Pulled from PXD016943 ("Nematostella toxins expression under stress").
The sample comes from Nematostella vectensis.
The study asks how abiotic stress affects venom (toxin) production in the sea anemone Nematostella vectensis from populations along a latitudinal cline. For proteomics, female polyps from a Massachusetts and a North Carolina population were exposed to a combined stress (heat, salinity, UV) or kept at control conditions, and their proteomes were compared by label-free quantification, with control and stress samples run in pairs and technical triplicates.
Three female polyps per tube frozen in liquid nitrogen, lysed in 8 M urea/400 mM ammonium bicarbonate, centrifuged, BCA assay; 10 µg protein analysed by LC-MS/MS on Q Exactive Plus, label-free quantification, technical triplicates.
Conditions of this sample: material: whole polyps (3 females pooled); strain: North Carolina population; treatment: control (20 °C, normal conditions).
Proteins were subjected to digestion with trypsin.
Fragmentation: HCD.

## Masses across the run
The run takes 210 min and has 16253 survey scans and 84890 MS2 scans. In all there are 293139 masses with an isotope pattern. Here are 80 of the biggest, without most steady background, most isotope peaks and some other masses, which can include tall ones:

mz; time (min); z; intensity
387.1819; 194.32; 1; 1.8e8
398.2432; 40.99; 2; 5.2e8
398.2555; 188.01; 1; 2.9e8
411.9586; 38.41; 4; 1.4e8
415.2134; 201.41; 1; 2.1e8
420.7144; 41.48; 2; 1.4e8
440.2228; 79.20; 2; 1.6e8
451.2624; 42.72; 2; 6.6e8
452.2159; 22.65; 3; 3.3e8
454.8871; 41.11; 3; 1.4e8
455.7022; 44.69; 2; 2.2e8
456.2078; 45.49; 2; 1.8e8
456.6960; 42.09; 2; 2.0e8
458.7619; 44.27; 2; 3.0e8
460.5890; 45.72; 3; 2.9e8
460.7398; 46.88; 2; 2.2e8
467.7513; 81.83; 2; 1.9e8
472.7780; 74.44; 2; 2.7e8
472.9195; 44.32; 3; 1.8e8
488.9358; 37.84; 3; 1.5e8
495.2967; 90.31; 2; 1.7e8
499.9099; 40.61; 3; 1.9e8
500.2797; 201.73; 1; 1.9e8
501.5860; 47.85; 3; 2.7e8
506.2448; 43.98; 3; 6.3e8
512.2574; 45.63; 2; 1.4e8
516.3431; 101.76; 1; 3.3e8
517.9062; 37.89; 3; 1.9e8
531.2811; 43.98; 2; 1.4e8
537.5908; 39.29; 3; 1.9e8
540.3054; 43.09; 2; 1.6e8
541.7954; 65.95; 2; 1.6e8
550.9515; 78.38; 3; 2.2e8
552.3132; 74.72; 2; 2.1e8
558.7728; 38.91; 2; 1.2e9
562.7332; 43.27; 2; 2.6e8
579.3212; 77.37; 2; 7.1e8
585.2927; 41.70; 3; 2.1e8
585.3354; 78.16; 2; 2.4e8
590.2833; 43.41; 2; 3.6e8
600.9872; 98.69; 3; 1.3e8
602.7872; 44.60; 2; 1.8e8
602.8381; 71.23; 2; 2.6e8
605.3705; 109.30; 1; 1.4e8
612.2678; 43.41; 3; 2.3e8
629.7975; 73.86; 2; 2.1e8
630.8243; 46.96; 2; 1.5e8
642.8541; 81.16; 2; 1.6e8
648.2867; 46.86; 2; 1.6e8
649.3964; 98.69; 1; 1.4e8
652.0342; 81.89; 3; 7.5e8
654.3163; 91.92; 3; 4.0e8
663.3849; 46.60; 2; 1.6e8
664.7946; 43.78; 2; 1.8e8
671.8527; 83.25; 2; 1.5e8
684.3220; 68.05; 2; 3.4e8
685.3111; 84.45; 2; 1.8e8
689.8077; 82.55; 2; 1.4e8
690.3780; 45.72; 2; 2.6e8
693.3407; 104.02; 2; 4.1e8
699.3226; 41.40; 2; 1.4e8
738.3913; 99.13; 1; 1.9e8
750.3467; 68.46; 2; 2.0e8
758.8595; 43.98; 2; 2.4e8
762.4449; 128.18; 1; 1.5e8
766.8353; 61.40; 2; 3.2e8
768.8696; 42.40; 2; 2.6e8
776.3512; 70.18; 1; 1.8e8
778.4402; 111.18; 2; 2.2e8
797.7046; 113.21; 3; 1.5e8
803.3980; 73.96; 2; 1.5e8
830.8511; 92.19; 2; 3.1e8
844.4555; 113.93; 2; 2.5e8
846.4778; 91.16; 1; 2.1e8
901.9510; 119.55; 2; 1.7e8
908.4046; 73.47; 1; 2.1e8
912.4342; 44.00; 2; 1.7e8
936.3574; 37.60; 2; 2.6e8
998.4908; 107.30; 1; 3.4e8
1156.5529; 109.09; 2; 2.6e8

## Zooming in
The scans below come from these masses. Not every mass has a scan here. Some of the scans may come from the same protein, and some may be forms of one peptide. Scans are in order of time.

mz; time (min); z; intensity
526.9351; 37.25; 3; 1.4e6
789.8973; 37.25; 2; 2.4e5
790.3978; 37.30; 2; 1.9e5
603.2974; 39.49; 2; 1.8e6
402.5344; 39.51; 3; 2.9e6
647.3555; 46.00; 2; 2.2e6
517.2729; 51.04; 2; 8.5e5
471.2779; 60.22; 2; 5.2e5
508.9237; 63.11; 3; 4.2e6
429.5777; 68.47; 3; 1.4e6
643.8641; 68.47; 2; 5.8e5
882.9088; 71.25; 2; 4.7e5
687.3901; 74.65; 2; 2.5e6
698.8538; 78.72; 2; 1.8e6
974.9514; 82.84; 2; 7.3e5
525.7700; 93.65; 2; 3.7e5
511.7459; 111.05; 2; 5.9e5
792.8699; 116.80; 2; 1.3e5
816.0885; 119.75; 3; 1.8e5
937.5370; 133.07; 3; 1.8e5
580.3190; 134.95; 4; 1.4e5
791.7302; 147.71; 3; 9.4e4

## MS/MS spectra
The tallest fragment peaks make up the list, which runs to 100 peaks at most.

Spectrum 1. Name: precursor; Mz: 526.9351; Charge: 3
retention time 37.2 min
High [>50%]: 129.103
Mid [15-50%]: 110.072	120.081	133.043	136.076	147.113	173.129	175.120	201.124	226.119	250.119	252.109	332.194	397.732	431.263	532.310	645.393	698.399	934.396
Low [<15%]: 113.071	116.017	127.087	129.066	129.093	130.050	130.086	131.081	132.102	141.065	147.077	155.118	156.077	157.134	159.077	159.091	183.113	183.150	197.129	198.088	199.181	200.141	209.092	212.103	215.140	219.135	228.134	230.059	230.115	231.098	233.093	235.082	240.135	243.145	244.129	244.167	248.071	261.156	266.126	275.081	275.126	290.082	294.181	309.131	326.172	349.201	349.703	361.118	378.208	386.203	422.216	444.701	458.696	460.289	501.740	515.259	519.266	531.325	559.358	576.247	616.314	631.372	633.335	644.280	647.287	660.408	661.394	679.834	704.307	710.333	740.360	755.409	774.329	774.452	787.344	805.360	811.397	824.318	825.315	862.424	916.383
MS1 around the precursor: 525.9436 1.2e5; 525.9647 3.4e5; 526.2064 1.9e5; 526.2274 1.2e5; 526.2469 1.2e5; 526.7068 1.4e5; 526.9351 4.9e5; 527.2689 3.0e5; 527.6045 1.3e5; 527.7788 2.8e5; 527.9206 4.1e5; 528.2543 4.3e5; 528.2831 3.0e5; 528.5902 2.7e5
Candidates: {"KASC[+57.0215]EAGTEITVANK": 0.99}
Protein: Kazal-like domain-containing protein (NEMVEDRAFT_v1g652, A7S7C8)
Fragment annotation: 129.103: y1-H2O; 130.086: y1-NH3; 131.081: y2^2; 133.043: imm(C(cam)); 147.113: y1; 183.113: b2-NH3; 200.141: b2; 212.103: internal AGT-H2O; 230.115: internal AGT; 243.145: y2-H2O; 244.129: y2-NH3; 261.156: y2; 332.194: y3; 361.118: internal C[+57.0215]EA; 386.203: internal TVAN; 431.263: y4; 458.696: b9-H2O^2; 532.310: y5; 576.247: b5; 645.393: y6; 647.287: b6; 704.307: b7; 787.344: b8-H2O; 805.360: b8; 916.383: b9-H2O; 934.396: b9

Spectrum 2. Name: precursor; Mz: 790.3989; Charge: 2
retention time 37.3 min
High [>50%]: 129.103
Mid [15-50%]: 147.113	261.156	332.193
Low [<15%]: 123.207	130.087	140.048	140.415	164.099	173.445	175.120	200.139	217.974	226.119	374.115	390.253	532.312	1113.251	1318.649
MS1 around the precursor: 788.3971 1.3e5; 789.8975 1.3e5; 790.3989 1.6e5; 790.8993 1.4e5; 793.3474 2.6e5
Candidates: {"KASC[+57.0215]EAGTEITVANK with an M+1 precursor": 0.90}
Protein: Kazal-like domain-containing protein (NEMVEDRAFT_v1g652, A7S7C8)
Fragment annotation: 129.103: y1-H2O; 130.087: y1-NH3; 147.113: y1; 200.139: b2; 261.156: y2; 332.193: y3; 532.312: y5; 1318.649: b13

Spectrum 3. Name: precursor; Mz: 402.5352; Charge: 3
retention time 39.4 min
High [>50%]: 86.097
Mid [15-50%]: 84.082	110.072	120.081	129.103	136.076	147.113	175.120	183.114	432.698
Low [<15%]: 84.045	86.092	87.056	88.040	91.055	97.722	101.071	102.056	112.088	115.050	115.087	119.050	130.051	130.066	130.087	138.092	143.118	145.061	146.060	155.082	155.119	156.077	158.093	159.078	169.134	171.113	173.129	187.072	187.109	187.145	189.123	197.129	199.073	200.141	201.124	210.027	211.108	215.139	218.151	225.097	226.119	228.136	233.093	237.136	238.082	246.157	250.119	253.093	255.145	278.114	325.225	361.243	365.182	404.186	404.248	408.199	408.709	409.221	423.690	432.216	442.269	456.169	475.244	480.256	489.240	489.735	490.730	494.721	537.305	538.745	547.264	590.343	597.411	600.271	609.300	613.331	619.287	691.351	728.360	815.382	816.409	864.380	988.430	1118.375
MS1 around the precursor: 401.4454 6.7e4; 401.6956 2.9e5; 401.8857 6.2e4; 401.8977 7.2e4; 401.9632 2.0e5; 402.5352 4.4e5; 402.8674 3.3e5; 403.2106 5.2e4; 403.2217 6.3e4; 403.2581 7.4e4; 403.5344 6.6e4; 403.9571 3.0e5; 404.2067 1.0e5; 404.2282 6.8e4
Candidates: {"LNYSDHDTIK": 0.98}
Protein: MHD domain-containing protein (NEMVEDRAFT_v1g102934, A7S370)
Fragment annotation: 84.082: imm(K-NH3); 86.097: imm(L/I); 87.056: imm(N); 88.040: imm(D); 110.072: imm(H); 129.103: y1-H2O; 130.087: y1-NH3; 136.076: imm(Y); 147.113: y1; 200.141: a2; 211.108: b2-NH3; 228.136: b2; 361.243: y3; 408.199: y7^2; 489.735: y8^2; 613.331: y5; 728.360: y6; 815.382: y7

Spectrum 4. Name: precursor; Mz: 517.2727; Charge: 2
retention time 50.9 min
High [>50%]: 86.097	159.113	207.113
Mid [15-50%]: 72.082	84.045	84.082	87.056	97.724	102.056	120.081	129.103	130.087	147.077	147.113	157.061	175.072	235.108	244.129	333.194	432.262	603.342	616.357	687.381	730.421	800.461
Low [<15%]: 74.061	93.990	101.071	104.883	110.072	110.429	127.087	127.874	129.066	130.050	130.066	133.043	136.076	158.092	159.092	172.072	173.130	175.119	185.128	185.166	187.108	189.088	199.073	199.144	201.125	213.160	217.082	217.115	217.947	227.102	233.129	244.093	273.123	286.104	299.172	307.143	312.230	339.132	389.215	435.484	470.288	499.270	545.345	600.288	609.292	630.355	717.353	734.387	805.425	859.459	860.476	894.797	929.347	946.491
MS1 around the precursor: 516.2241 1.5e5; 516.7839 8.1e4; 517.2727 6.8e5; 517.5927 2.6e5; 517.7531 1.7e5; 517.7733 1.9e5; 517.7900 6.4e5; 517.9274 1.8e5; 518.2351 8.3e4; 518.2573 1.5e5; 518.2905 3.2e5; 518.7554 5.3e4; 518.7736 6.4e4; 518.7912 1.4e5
Candidates: {"SSENAIVWK": 0.99}
Protein: MHD domain-containing protein (NEMVEDRAFT_v1g102934, A7S370)
Fragment annotation: 72.082: imm(V); 84.045: imm(E-H2O); 84.082: imm(K-NH3); 86.097: imm(L/I); 87.056: imm(N); 102.056: imm(E); 129.103: y1-H2O; 130.087: y1-NH3; 147.077: a2; 147.113: y1; 157.061: b2-H2O; 159.092: imm(W); 175.072: b2; 286.104: b3-H2O; 299.172: internal NAI; 333.194: y2; 432.262: y3; 545.345: y4; 730.421: y6; 859.459: y7; 946.491: y8

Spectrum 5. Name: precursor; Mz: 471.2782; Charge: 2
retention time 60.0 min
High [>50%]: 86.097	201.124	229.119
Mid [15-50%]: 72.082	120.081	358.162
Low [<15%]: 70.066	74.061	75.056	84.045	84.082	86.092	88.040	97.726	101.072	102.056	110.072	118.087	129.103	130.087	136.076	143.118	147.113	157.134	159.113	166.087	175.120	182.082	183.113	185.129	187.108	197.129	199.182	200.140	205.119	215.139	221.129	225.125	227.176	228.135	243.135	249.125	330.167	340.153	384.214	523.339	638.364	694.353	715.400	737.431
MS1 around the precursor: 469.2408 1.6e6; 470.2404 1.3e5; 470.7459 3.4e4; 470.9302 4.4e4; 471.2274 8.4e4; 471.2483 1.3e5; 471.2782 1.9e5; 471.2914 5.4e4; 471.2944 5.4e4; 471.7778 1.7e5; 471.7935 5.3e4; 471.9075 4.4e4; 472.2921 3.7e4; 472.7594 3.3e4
Candidates: not identified

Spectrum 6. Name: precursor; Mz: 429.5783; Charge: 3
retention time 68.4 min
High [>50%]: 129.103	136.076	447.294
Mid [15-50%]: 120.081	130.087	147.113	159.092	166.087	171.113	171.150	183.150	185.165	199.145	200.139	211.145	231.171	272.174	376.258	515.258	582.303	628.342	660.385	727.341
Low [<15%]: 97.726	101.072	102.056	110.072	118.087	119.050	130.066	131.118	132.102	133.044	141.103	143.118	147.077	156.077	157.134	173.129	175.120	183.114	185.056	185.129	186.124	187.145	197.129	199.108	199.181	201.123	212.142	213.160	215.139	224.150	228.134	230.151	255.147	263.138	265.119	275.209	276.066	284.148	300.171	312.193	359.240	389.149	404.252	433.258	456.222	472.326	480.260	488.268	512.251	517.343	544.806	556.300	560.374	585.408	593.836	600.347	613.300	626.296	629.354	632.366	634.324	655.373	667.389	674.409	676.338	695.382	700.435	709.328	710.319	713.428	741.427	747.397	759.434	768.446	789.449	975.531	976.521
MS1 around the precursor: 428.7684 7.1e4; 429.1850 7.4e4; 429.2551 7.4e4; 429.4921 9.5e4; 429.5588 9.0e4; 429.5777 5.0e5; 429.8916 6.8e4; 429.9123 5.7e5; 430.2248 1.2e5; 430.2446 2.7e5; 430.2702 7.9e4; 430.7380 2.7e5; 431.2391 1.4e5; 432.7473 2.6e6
Candidates: {"TPLWDNIATKK": 0.99}
Protein: Uncharacterized protein (NEMVEDRAFT_v1g123722, A7SMF0)
Fragment annotation: 129.103: y1-H2O; 130.087: y1-NH3; 147.113: y1; 159.092: imm(W); 171.113: a2; 199.108: b2; 224.150: y4^2; 275.209: y2; 312.193: b3; 376.258: y3; 447.294: y4; 480.260: b4-H2O; 488.268: y8^2; 512.251: internal PLWD; 544.806: y9^2; 560.374: y5; 613.300: b5; 626.296: internal PLWDN; 709.328: b6-H2O; 710.319: b6-NH3; 727.341: b6; 789.449: y7; 975.531: y8

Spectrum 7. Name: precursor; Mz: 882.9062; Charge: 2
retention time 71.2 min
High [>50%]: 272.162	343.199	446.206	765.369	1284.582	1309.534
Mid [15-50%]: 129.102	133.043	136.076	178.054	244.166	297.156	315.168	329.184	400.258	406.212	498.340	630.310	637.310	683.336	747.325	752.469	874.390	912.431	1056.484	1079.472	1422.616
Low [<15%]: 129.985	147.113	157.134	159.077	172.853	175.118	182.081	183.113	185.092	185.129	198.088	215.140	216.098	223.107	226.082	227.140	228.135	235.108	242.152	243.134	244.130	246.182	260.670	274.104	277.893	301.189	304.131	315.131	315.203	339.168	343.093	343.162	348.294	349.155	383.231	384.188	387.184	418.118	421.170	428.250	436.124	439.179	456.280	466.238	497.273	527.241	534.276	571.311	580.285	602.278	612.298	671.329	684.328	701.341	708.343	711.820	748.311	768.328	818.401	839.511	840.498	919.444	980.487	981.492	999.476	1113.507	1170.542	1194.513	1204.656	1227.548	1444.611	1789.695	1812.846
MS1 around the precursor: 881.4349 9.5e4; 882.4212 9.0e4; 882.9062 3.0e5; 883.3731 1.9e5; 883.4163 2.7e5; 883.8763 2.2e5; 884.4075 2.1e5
Candidates: {"TGIAIDDC[+57.0215]TFHQC[+57.0215]VK": 0.90}
Protein: MHD domain-containing protein (NEMVEDRAFT_v1g102934, A7S370)
Fragment annotation: 129.102: y1-H2O; 133.043: imm(C(cam)); 147.113: y1; 159.077: b2; 242.152: internal GIA; 244.166: a3; 246.182: y2; 272.162: b3; 315.203: a4; 343.199: b4; 406.212: y3; 456.280: b5; 534.276: y4; 571.311: b6; 671.329: y5; 711.820: y11^2; 747.325: y12^2; 818.401: y6; 874.390: parent-NH3^2; 919.444: y7; 1079.472: y8; 1194.513: y9; 1309.534: y10; 1422.616: y11

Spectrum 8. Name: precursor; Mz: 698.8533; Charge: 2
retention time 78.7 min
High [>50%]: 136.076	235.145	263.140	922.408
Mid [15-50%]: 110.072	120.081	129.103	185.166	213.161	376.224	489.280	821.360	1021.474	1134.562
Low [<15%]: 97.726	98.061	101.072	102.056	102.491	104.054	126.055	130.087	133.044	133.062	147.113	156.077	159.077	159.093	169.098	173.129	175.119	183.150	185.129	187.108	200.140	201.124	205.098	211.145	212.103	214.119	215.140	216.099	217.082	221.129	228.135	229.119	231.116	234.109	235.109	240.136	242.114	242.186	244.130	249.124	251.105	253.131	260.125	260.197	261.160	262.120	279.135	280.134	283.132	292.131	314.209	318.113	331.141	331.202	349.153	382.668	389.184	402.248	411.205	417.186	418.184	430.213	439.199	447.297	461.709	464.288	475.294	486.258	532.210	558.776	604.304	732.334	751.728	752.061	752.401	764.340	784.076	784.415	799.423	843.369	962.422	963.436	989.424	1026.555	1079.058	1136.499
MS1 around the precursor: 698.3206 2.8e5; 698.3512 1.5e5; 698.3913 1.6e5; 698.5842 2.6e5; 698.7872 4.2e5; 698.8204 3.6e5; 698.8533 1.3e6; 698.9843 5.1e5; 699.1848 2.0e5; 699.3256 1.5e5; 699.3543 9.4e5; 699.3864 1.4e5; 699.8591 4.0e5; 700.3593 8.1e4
Candidates: {"YVLVTGC[+57.0215]DSGLGR": 0.99}
Protein: Uncharacterized protein (NEMVEDRAFT_v1g123722, A7SMF0)
Fragment annotation: 133.044: imm(C(cam)); 136.076: imm(Y); 159.077: internal TG; 173.129: internal VT-CO; 175.119: y1; 185.166: internal VL-CO; 201.124: internal VT; 213.161: internal VL; 228.135: internal GLG; 235.145: a2; 263.140: b2; 314.209: internal LVT; 376.224: b3; 402.248: y4; 447.297: a4; 461.709: y9^2; 475.294: b4; 489.280: y5; 558.776: y11-H2O^2; 604.304: y6; 764.340: y7; 821.360: y8; 922.408: y9; 1021.474: y10; 1134.562: y11

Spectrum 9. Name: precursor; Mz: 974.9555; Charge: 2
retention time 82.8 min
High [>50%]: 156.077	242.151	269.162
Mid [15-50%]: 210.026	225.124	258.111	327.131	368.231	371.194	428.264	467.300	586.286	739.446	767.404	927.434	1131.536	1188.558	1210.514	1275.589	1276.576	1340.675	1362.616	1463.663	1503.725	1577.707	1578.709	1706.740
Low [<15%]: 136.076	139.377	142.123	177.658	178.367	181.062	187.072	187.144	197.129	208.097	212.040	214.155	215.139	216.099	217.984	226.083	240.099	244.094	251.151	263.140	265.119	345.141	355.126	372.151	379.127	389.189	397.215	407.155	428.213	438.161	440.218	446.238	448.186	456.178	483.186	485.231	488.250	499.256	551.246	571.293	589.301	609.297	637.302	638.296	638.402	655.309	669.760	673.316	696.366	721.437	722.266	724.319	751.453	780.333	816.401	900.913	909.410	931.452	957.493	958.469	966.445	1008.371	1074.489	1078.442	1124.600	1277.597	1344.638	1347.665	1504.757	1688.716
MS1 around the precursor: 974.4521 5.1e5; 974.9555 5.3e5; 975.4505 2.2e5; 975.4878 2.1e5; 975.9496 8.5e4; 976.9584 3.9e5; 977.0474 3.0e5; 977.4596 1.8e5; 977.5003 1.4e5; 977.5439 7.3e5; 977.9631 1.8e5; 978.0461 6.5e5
Candidates: unidentified

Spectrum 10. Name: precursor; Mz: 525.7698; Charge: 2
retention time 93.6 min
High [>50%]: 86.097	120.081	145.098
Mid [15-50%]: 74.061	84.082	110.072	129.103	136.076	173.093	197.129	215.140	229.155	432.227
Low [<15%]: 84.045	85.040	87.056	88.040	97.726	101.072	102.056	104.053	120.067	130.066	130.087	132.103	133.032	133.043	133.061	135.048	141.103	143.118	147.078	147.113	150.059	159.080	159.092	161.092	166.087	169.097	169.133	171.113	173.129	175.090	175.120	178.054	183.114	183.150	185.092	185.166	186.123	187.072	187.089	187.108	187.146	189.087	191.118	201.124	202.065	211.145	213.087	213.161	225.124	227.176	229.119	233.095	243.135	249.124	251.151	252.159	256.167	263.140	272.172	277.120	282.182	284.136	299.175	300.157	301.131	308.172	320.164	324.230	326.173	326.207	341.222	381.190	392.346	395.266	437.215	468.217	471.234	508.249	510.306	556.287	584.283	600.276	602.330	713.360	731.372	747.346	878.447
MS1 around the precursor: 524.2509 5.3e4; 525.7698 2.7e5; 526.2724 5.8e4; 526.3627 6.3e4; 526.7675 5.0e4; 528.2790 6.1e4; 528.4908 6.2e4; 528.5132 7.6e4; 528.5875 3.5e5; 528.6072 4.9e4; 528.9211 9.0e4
Candidates: {"TAFEGIHYL": 0.50}
Protein: DNA damage-binding protein 1 (NEMVEDRAFT_v1g241997, A7S0J1), if the peptide is right
Fragment annotation: 74.061: a1; 84.045: imm(E-H2O); 86.097: imm(L/I); 102.056: imm(E); 110.072: imm(H); 120.081: imm(F); 132.103: y1; 136.076: imm(Y); 143.118: internal GI-CO; 145.098: a2; 171.113: internal GI; 173.093: b2; 187.072: internal EG; 249.124: internal FE-CO; 251.151: internal IH; 277.120: internal FE; 300.157: internal EGI; 301.131: internal HY; 308.172: internal GIH; 320.164: b3; 432.227: y3; 437.215: internal EGIH; 471.234: internal GIHY; 602.330: y5; 713.360: y6-H2O; 731.372: y6; 878.447: y7

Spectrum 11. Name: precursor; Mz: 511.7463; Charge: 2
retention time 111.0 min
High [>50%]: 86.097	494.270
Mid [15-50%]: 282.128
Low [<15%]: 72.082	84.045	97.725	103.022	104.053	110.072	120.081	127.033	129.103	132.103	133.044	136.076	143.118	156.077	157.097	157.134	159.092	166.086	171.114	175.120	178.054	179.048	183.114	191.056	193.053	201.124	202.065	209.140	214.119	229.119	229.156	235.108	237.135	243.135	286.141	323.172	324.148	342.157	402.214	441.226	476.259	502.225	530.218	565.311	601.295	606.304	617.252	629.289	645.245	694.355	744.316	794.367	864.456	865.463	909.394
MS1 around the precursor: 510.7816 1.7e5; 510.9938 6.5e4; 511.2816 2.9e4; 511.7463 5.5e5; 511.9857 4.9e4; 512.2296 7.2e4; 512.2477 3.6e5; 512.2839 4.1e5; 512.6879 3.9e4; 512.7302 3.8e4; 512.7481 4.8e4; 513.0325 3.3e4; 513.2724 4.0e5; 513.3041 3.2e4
Candidates: {"LDGMGFHVF": 0.80}
Protein: Uncharacterized protein (NEMVEDRAFT_v1g123722, A7SMF0), if the peptide is right
Fragment annotation: 72.082: imm(V); 86.097: imm(L/I); 104.053: imm(M); 110.072: imm(H); 120.081: imm(F); 166.086: y1; 201.124: a2; 229.119: b2; 286.141: b3; 342.157: internal GFH; 402.214: y3; 441.226: internal GFHV; 606.304: y5; 794.367: y7; 909.394: y8

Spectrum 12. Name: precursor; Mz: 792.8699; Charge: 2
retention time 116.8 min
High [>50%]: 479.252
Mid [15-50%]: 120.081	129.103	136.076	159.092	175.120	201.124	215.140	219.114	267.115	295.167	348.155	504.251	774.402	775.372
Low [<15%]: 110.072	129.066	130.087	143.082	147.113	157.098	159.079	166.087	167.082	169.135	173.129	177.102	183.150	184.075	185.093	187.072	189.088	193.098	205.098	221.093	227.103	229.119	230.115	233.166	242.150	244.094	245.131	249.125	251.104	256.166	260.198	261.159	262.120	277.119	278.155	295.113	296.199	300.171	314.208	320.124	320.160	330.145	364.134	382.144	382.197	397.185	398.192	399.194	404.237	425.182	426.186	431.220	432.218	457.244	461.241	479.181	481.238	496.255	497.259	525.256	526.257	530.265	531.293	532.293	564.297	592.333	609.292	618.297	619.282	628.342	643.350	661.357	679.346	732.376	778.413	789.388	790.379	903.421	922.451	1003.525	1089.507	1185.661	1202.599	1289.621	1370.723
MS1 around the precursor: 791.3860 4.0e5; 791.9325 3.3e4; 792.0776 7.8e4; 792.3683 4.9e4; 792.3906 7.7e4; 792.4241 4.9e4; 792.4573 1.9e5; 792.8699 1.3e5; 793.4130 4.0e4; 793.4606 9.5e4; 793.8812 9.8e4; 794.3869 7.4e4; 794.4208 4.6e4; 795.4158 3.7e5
Candidates: {"YMSLWNGLDPEMK with an M+1 precursor": 0.99}
Protein: Uncharacterized protein (NEMVEDRAFT_v1g123722, A7SMF0)
Fragment annotation: 129.103: y1-H2O; 130.087: y1-NH3; 136.076: imm(Y); 147.113: y1; 159.092: imm(W); 267.115: a2; 278.155: y2; 295.113: b2; 364.134: b3-H2O; 382.144: b3; 504.251: y4; 619.282: y5; 789.388: y7; 903.421: y8; 1089.507: y9; 1202.599: y10; 1289.621: y11

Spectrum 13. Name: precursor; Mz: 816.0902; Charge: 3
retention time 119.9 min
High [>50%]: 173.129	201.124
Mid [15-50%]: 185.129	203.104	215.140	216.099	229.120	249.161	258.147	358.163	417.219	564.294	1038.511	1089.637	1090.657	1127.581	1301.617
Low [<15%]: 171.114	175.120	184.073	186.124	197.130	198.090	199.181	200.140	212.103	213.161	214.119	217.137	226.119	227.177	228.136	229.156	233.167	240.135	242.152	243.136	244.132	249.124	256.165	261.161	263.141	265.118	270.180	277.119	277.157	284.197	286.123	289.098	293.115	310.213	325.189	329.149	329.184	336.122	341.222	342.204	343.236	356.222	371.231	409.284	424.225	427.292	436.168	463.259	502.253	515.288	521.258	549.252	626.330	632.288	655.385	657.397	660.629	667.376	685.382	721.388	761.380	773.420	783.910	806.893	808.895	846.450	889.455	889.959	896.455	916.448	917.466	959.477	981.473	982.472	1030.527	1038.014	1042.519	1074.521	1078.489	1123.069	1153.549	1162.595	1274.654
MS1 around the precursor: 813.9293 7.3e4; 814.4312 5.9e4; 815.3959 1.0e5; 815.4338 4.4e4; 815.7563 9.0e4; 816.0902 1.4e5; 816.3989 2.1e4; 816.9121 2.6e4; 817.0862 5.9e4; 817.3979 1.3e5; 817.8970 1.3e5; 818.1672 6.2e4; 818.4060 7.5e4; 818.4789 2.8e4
Candidates: {"TVGLLMDVTSHEQIAEAFEQVK with an M+1 precursor": 0.80}
Protein: Uncharacterized protein (NEMVEDRAFT_v1g123722, A7SMF0), if the peptide is right
Fragment annotation: 173.129: a2; 201.124: b2; 229.156: y2-NH3; 240.135: b3-H2O; 258.147: b3; 284.197: internal GLL; 343.236: a4; 371.231: b4; 721.388: y6; 889.455: b17-H2O^2; 889.959: b17-H2O^2+i; 981.473: y17^2; 1038.014: y18^2; 1038.511: y18^2+i; 1123.069: y20^2

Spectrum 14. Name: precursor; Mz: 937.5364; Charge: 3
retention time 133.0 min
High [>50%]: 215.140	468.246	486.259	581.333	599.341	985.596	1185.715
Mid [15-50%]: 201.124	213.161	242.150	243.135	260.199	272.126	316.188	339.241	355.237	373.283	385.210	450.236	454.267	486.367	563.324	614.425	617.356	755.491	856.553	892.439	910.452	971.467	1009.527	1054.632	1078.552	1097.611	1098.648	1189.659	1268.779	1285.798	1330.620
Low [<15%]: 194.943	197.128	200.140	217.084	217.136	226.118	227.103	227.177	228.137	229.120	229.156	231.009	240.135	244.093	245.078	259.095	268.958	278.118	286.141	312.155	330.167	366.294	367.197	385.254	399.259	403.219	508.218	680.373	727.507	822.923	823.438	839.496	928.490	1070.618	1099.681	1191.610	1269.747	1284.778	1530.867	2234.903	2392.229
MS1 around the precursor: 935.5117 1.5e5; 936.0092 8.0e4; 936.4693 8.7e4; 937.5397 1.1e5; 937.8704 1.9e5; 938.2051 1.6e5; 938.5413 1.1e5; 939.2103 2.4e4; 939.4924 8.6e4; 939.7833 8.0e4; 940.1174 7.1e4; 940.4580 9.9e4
Candidates: {"TITSTIPIKDPETEVSIEELQLLIK": 0.99}
Protein: Rhodanese domain-containing protein (NEMVEDRAFT_v1g246756, A7SQG5)
Fragment annotation: 197.128: b2-H2O; 201.124: internal SI; 215.140: b2; 227.103: internal PE; 227.177: internal LL; 229.120: internal EV; 242.150: internal LQ; 243.135: internal IE; 259.095: internal EE; 260.199: y2; 312.155: internal TEV-H2O; 316.188: b3; 330.167: internal TEV; 339.241: internal PIK; 355.237: internal LQL; 373.283: y3; 385.210: b4-H2O; 403.219: b4; 454.267: internal PIKD; 486.259: b5-H2O; 486.367: y4; 599.341: b6-H2O; 614.425: y5; 617.356: b6; 727.507: y6; 856.553: y7; 928.490: y16^2; 985.596: y8; 1070.618: b10; 1097.611: y19^2; 1185.715: y10; 1284.778: y11

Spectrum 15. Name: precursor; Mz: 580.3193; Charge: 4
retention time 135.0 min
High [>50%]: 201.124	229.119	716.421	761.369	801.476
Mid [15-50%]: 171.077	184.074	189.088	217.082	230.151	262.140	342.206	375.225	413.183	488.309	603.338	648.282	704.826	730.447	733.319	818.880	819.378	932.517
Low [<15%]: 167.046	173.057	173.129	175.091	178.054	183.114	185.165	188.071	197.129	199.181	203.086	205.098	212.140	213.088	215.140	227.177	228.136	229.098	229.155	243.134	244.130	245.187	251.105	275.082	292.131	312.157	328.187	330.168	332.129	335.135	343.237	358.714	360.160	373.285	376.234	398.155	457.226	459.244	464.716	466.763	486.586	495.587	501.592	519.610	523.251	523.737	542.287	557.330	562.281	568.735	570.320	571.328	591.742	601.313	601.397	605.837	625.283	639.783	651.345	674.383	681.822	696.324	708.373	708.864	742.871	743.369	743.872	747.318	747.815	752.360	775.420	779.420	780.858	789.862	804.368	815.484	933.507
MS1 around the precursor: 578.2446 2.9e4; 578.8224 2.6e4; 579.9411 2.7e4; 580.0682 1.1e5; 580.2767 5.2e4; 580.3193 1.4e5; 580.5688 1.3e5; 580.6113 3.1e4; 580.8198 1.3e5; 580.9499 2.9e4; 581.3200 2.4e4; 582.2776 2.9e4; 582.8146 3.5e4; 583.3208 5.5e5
Candidates: not identified

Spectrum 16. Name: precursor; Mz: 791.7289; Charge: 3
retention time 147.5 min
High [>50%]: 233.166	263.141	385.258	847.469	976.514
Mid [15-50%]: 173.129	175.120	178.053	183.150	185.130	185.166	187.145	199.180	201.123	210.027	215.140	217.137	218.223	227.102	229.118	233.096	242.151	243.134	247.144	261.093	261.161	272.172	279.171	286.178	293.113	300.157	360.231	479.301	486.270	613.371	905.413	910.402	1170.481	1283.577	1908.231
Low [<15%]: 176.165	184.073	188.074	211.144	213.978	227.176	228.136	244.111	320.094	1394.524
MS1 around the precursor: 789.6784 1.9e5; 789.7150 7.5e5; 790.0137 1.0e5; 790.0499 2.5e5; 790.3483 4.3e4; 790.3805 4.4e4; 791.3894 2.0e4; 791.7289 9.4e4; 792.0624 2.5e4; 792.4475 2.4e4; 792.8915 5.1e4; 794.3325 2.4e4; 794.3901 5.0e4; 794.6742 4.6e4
Candidates: {"MEPAHGFIDGDLIESFLDLPR with an M+1 precursor": 0.90}
Protein: DNA damage-binding protein 1 (NEMVEDRAFT_v1g241997, A7S0J1)
Fragment annotation: 175.120: y1; 233.096: a2; 261.093: b2; 272.172: y2; 385.258: y3; 613.371: y5; 847.469: y7; 976.514: y8; 1170.481: b11; 1283.577: b12

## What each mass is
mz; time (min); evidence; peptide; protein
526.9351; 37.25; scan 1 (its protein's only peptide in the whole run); KASC[+57.0215]EAGTEITVANK; Kazal-like domain-containing protein (A7S7C8) (rests on one peptide)
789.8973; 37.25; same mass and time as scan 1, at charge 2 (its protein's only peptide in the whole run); KASC[+57.0215]EAGTEITVANK; Kazal-like domain-containing protein (A7S7C8) (rests on one peptide)
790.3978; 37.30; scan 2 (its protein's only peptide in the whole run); KASC[+57.0215]EAGTEITVANK with an M+1 precursor; Kazal-like domain-containing protein (A7S7C8) (rests on one peptide)
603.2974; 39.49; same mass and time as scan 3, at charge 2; LNYSDHDTIK; MHD domain-containing protein (A7S370)
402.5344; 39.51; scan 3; LNYSDHDTIK; MHD domain-containing protein (A7S370)
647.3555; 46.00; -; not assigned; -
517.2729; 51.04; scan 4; SSENAIVWK; MHD domain-containing protein (A7S370)
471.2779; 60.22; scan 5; not assigned; -
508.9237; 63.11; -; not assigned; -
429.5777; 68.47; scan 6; TPLWDNIATKK; Uncharacterized protein (A7SMF0)
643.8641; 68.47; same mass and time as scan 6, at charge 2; TPLWDNIATKK; Uncharacterized protein (A7SMF0)
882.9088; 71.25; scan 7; TGIAIDDC[+57.0215]TFHQC[+57.0215]VK; MHD domain-containing protein (A7S370)
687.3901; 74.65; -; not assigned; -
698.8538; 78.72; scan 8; YVLVTGC[+57.0215]DSGLGR; Uncharacterized protein (A7SMF0)
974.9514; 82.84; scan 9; not assigned; -
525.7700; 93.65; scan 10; TAFEGIHYL (only a guess); DNA damage-binding protein 1 (A7S0J1), if the peptide is right
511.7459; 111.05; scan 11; LDGMGFHVF (uncertain); Uncharacterized protein (A7SMF0), if the peptide is right
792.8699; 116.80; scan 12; YMSLWNGLDPEMK with an M+1 precursor; Uncharacterized protein (A7SMF0)
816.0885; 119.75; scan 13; TVGLLMDVTSHEQIAEAFEQVK with an M+1 precursor (uncertain); Uncharacterized protein (A7SMF0), if the peptide is right
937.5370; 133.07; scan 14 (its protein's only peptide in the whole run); TITSTIPIKDPETEVSIEELQLLIK; Rhodanese domain-containing protein (A7SQG5) (rests on one peptide)
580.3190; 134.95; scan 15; not assigned; -
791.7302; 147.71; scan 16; MEPAHGFIDGDLIESFLDLPR with an M+1 precursor; DNA damage-binding protein 1 (A7S0J1)

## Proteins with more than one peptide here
- Scans 3, 4 and 7: 3 peptides of MHD domain-containing protein (NEMVEDRAFT_v1g102934, A7S370). These scans cover residues 233-247, 340-348 and 405-414 of its 429 residues.
- Scans 6, 8 and 12: 3 peptides of Uncharacterized protein (NEMVEDRAFT_v1g123722, A7SMF0). These scans cover residues 27-39 and 210-233 of its 317 residues. Scans 11 and 13 may belong here too.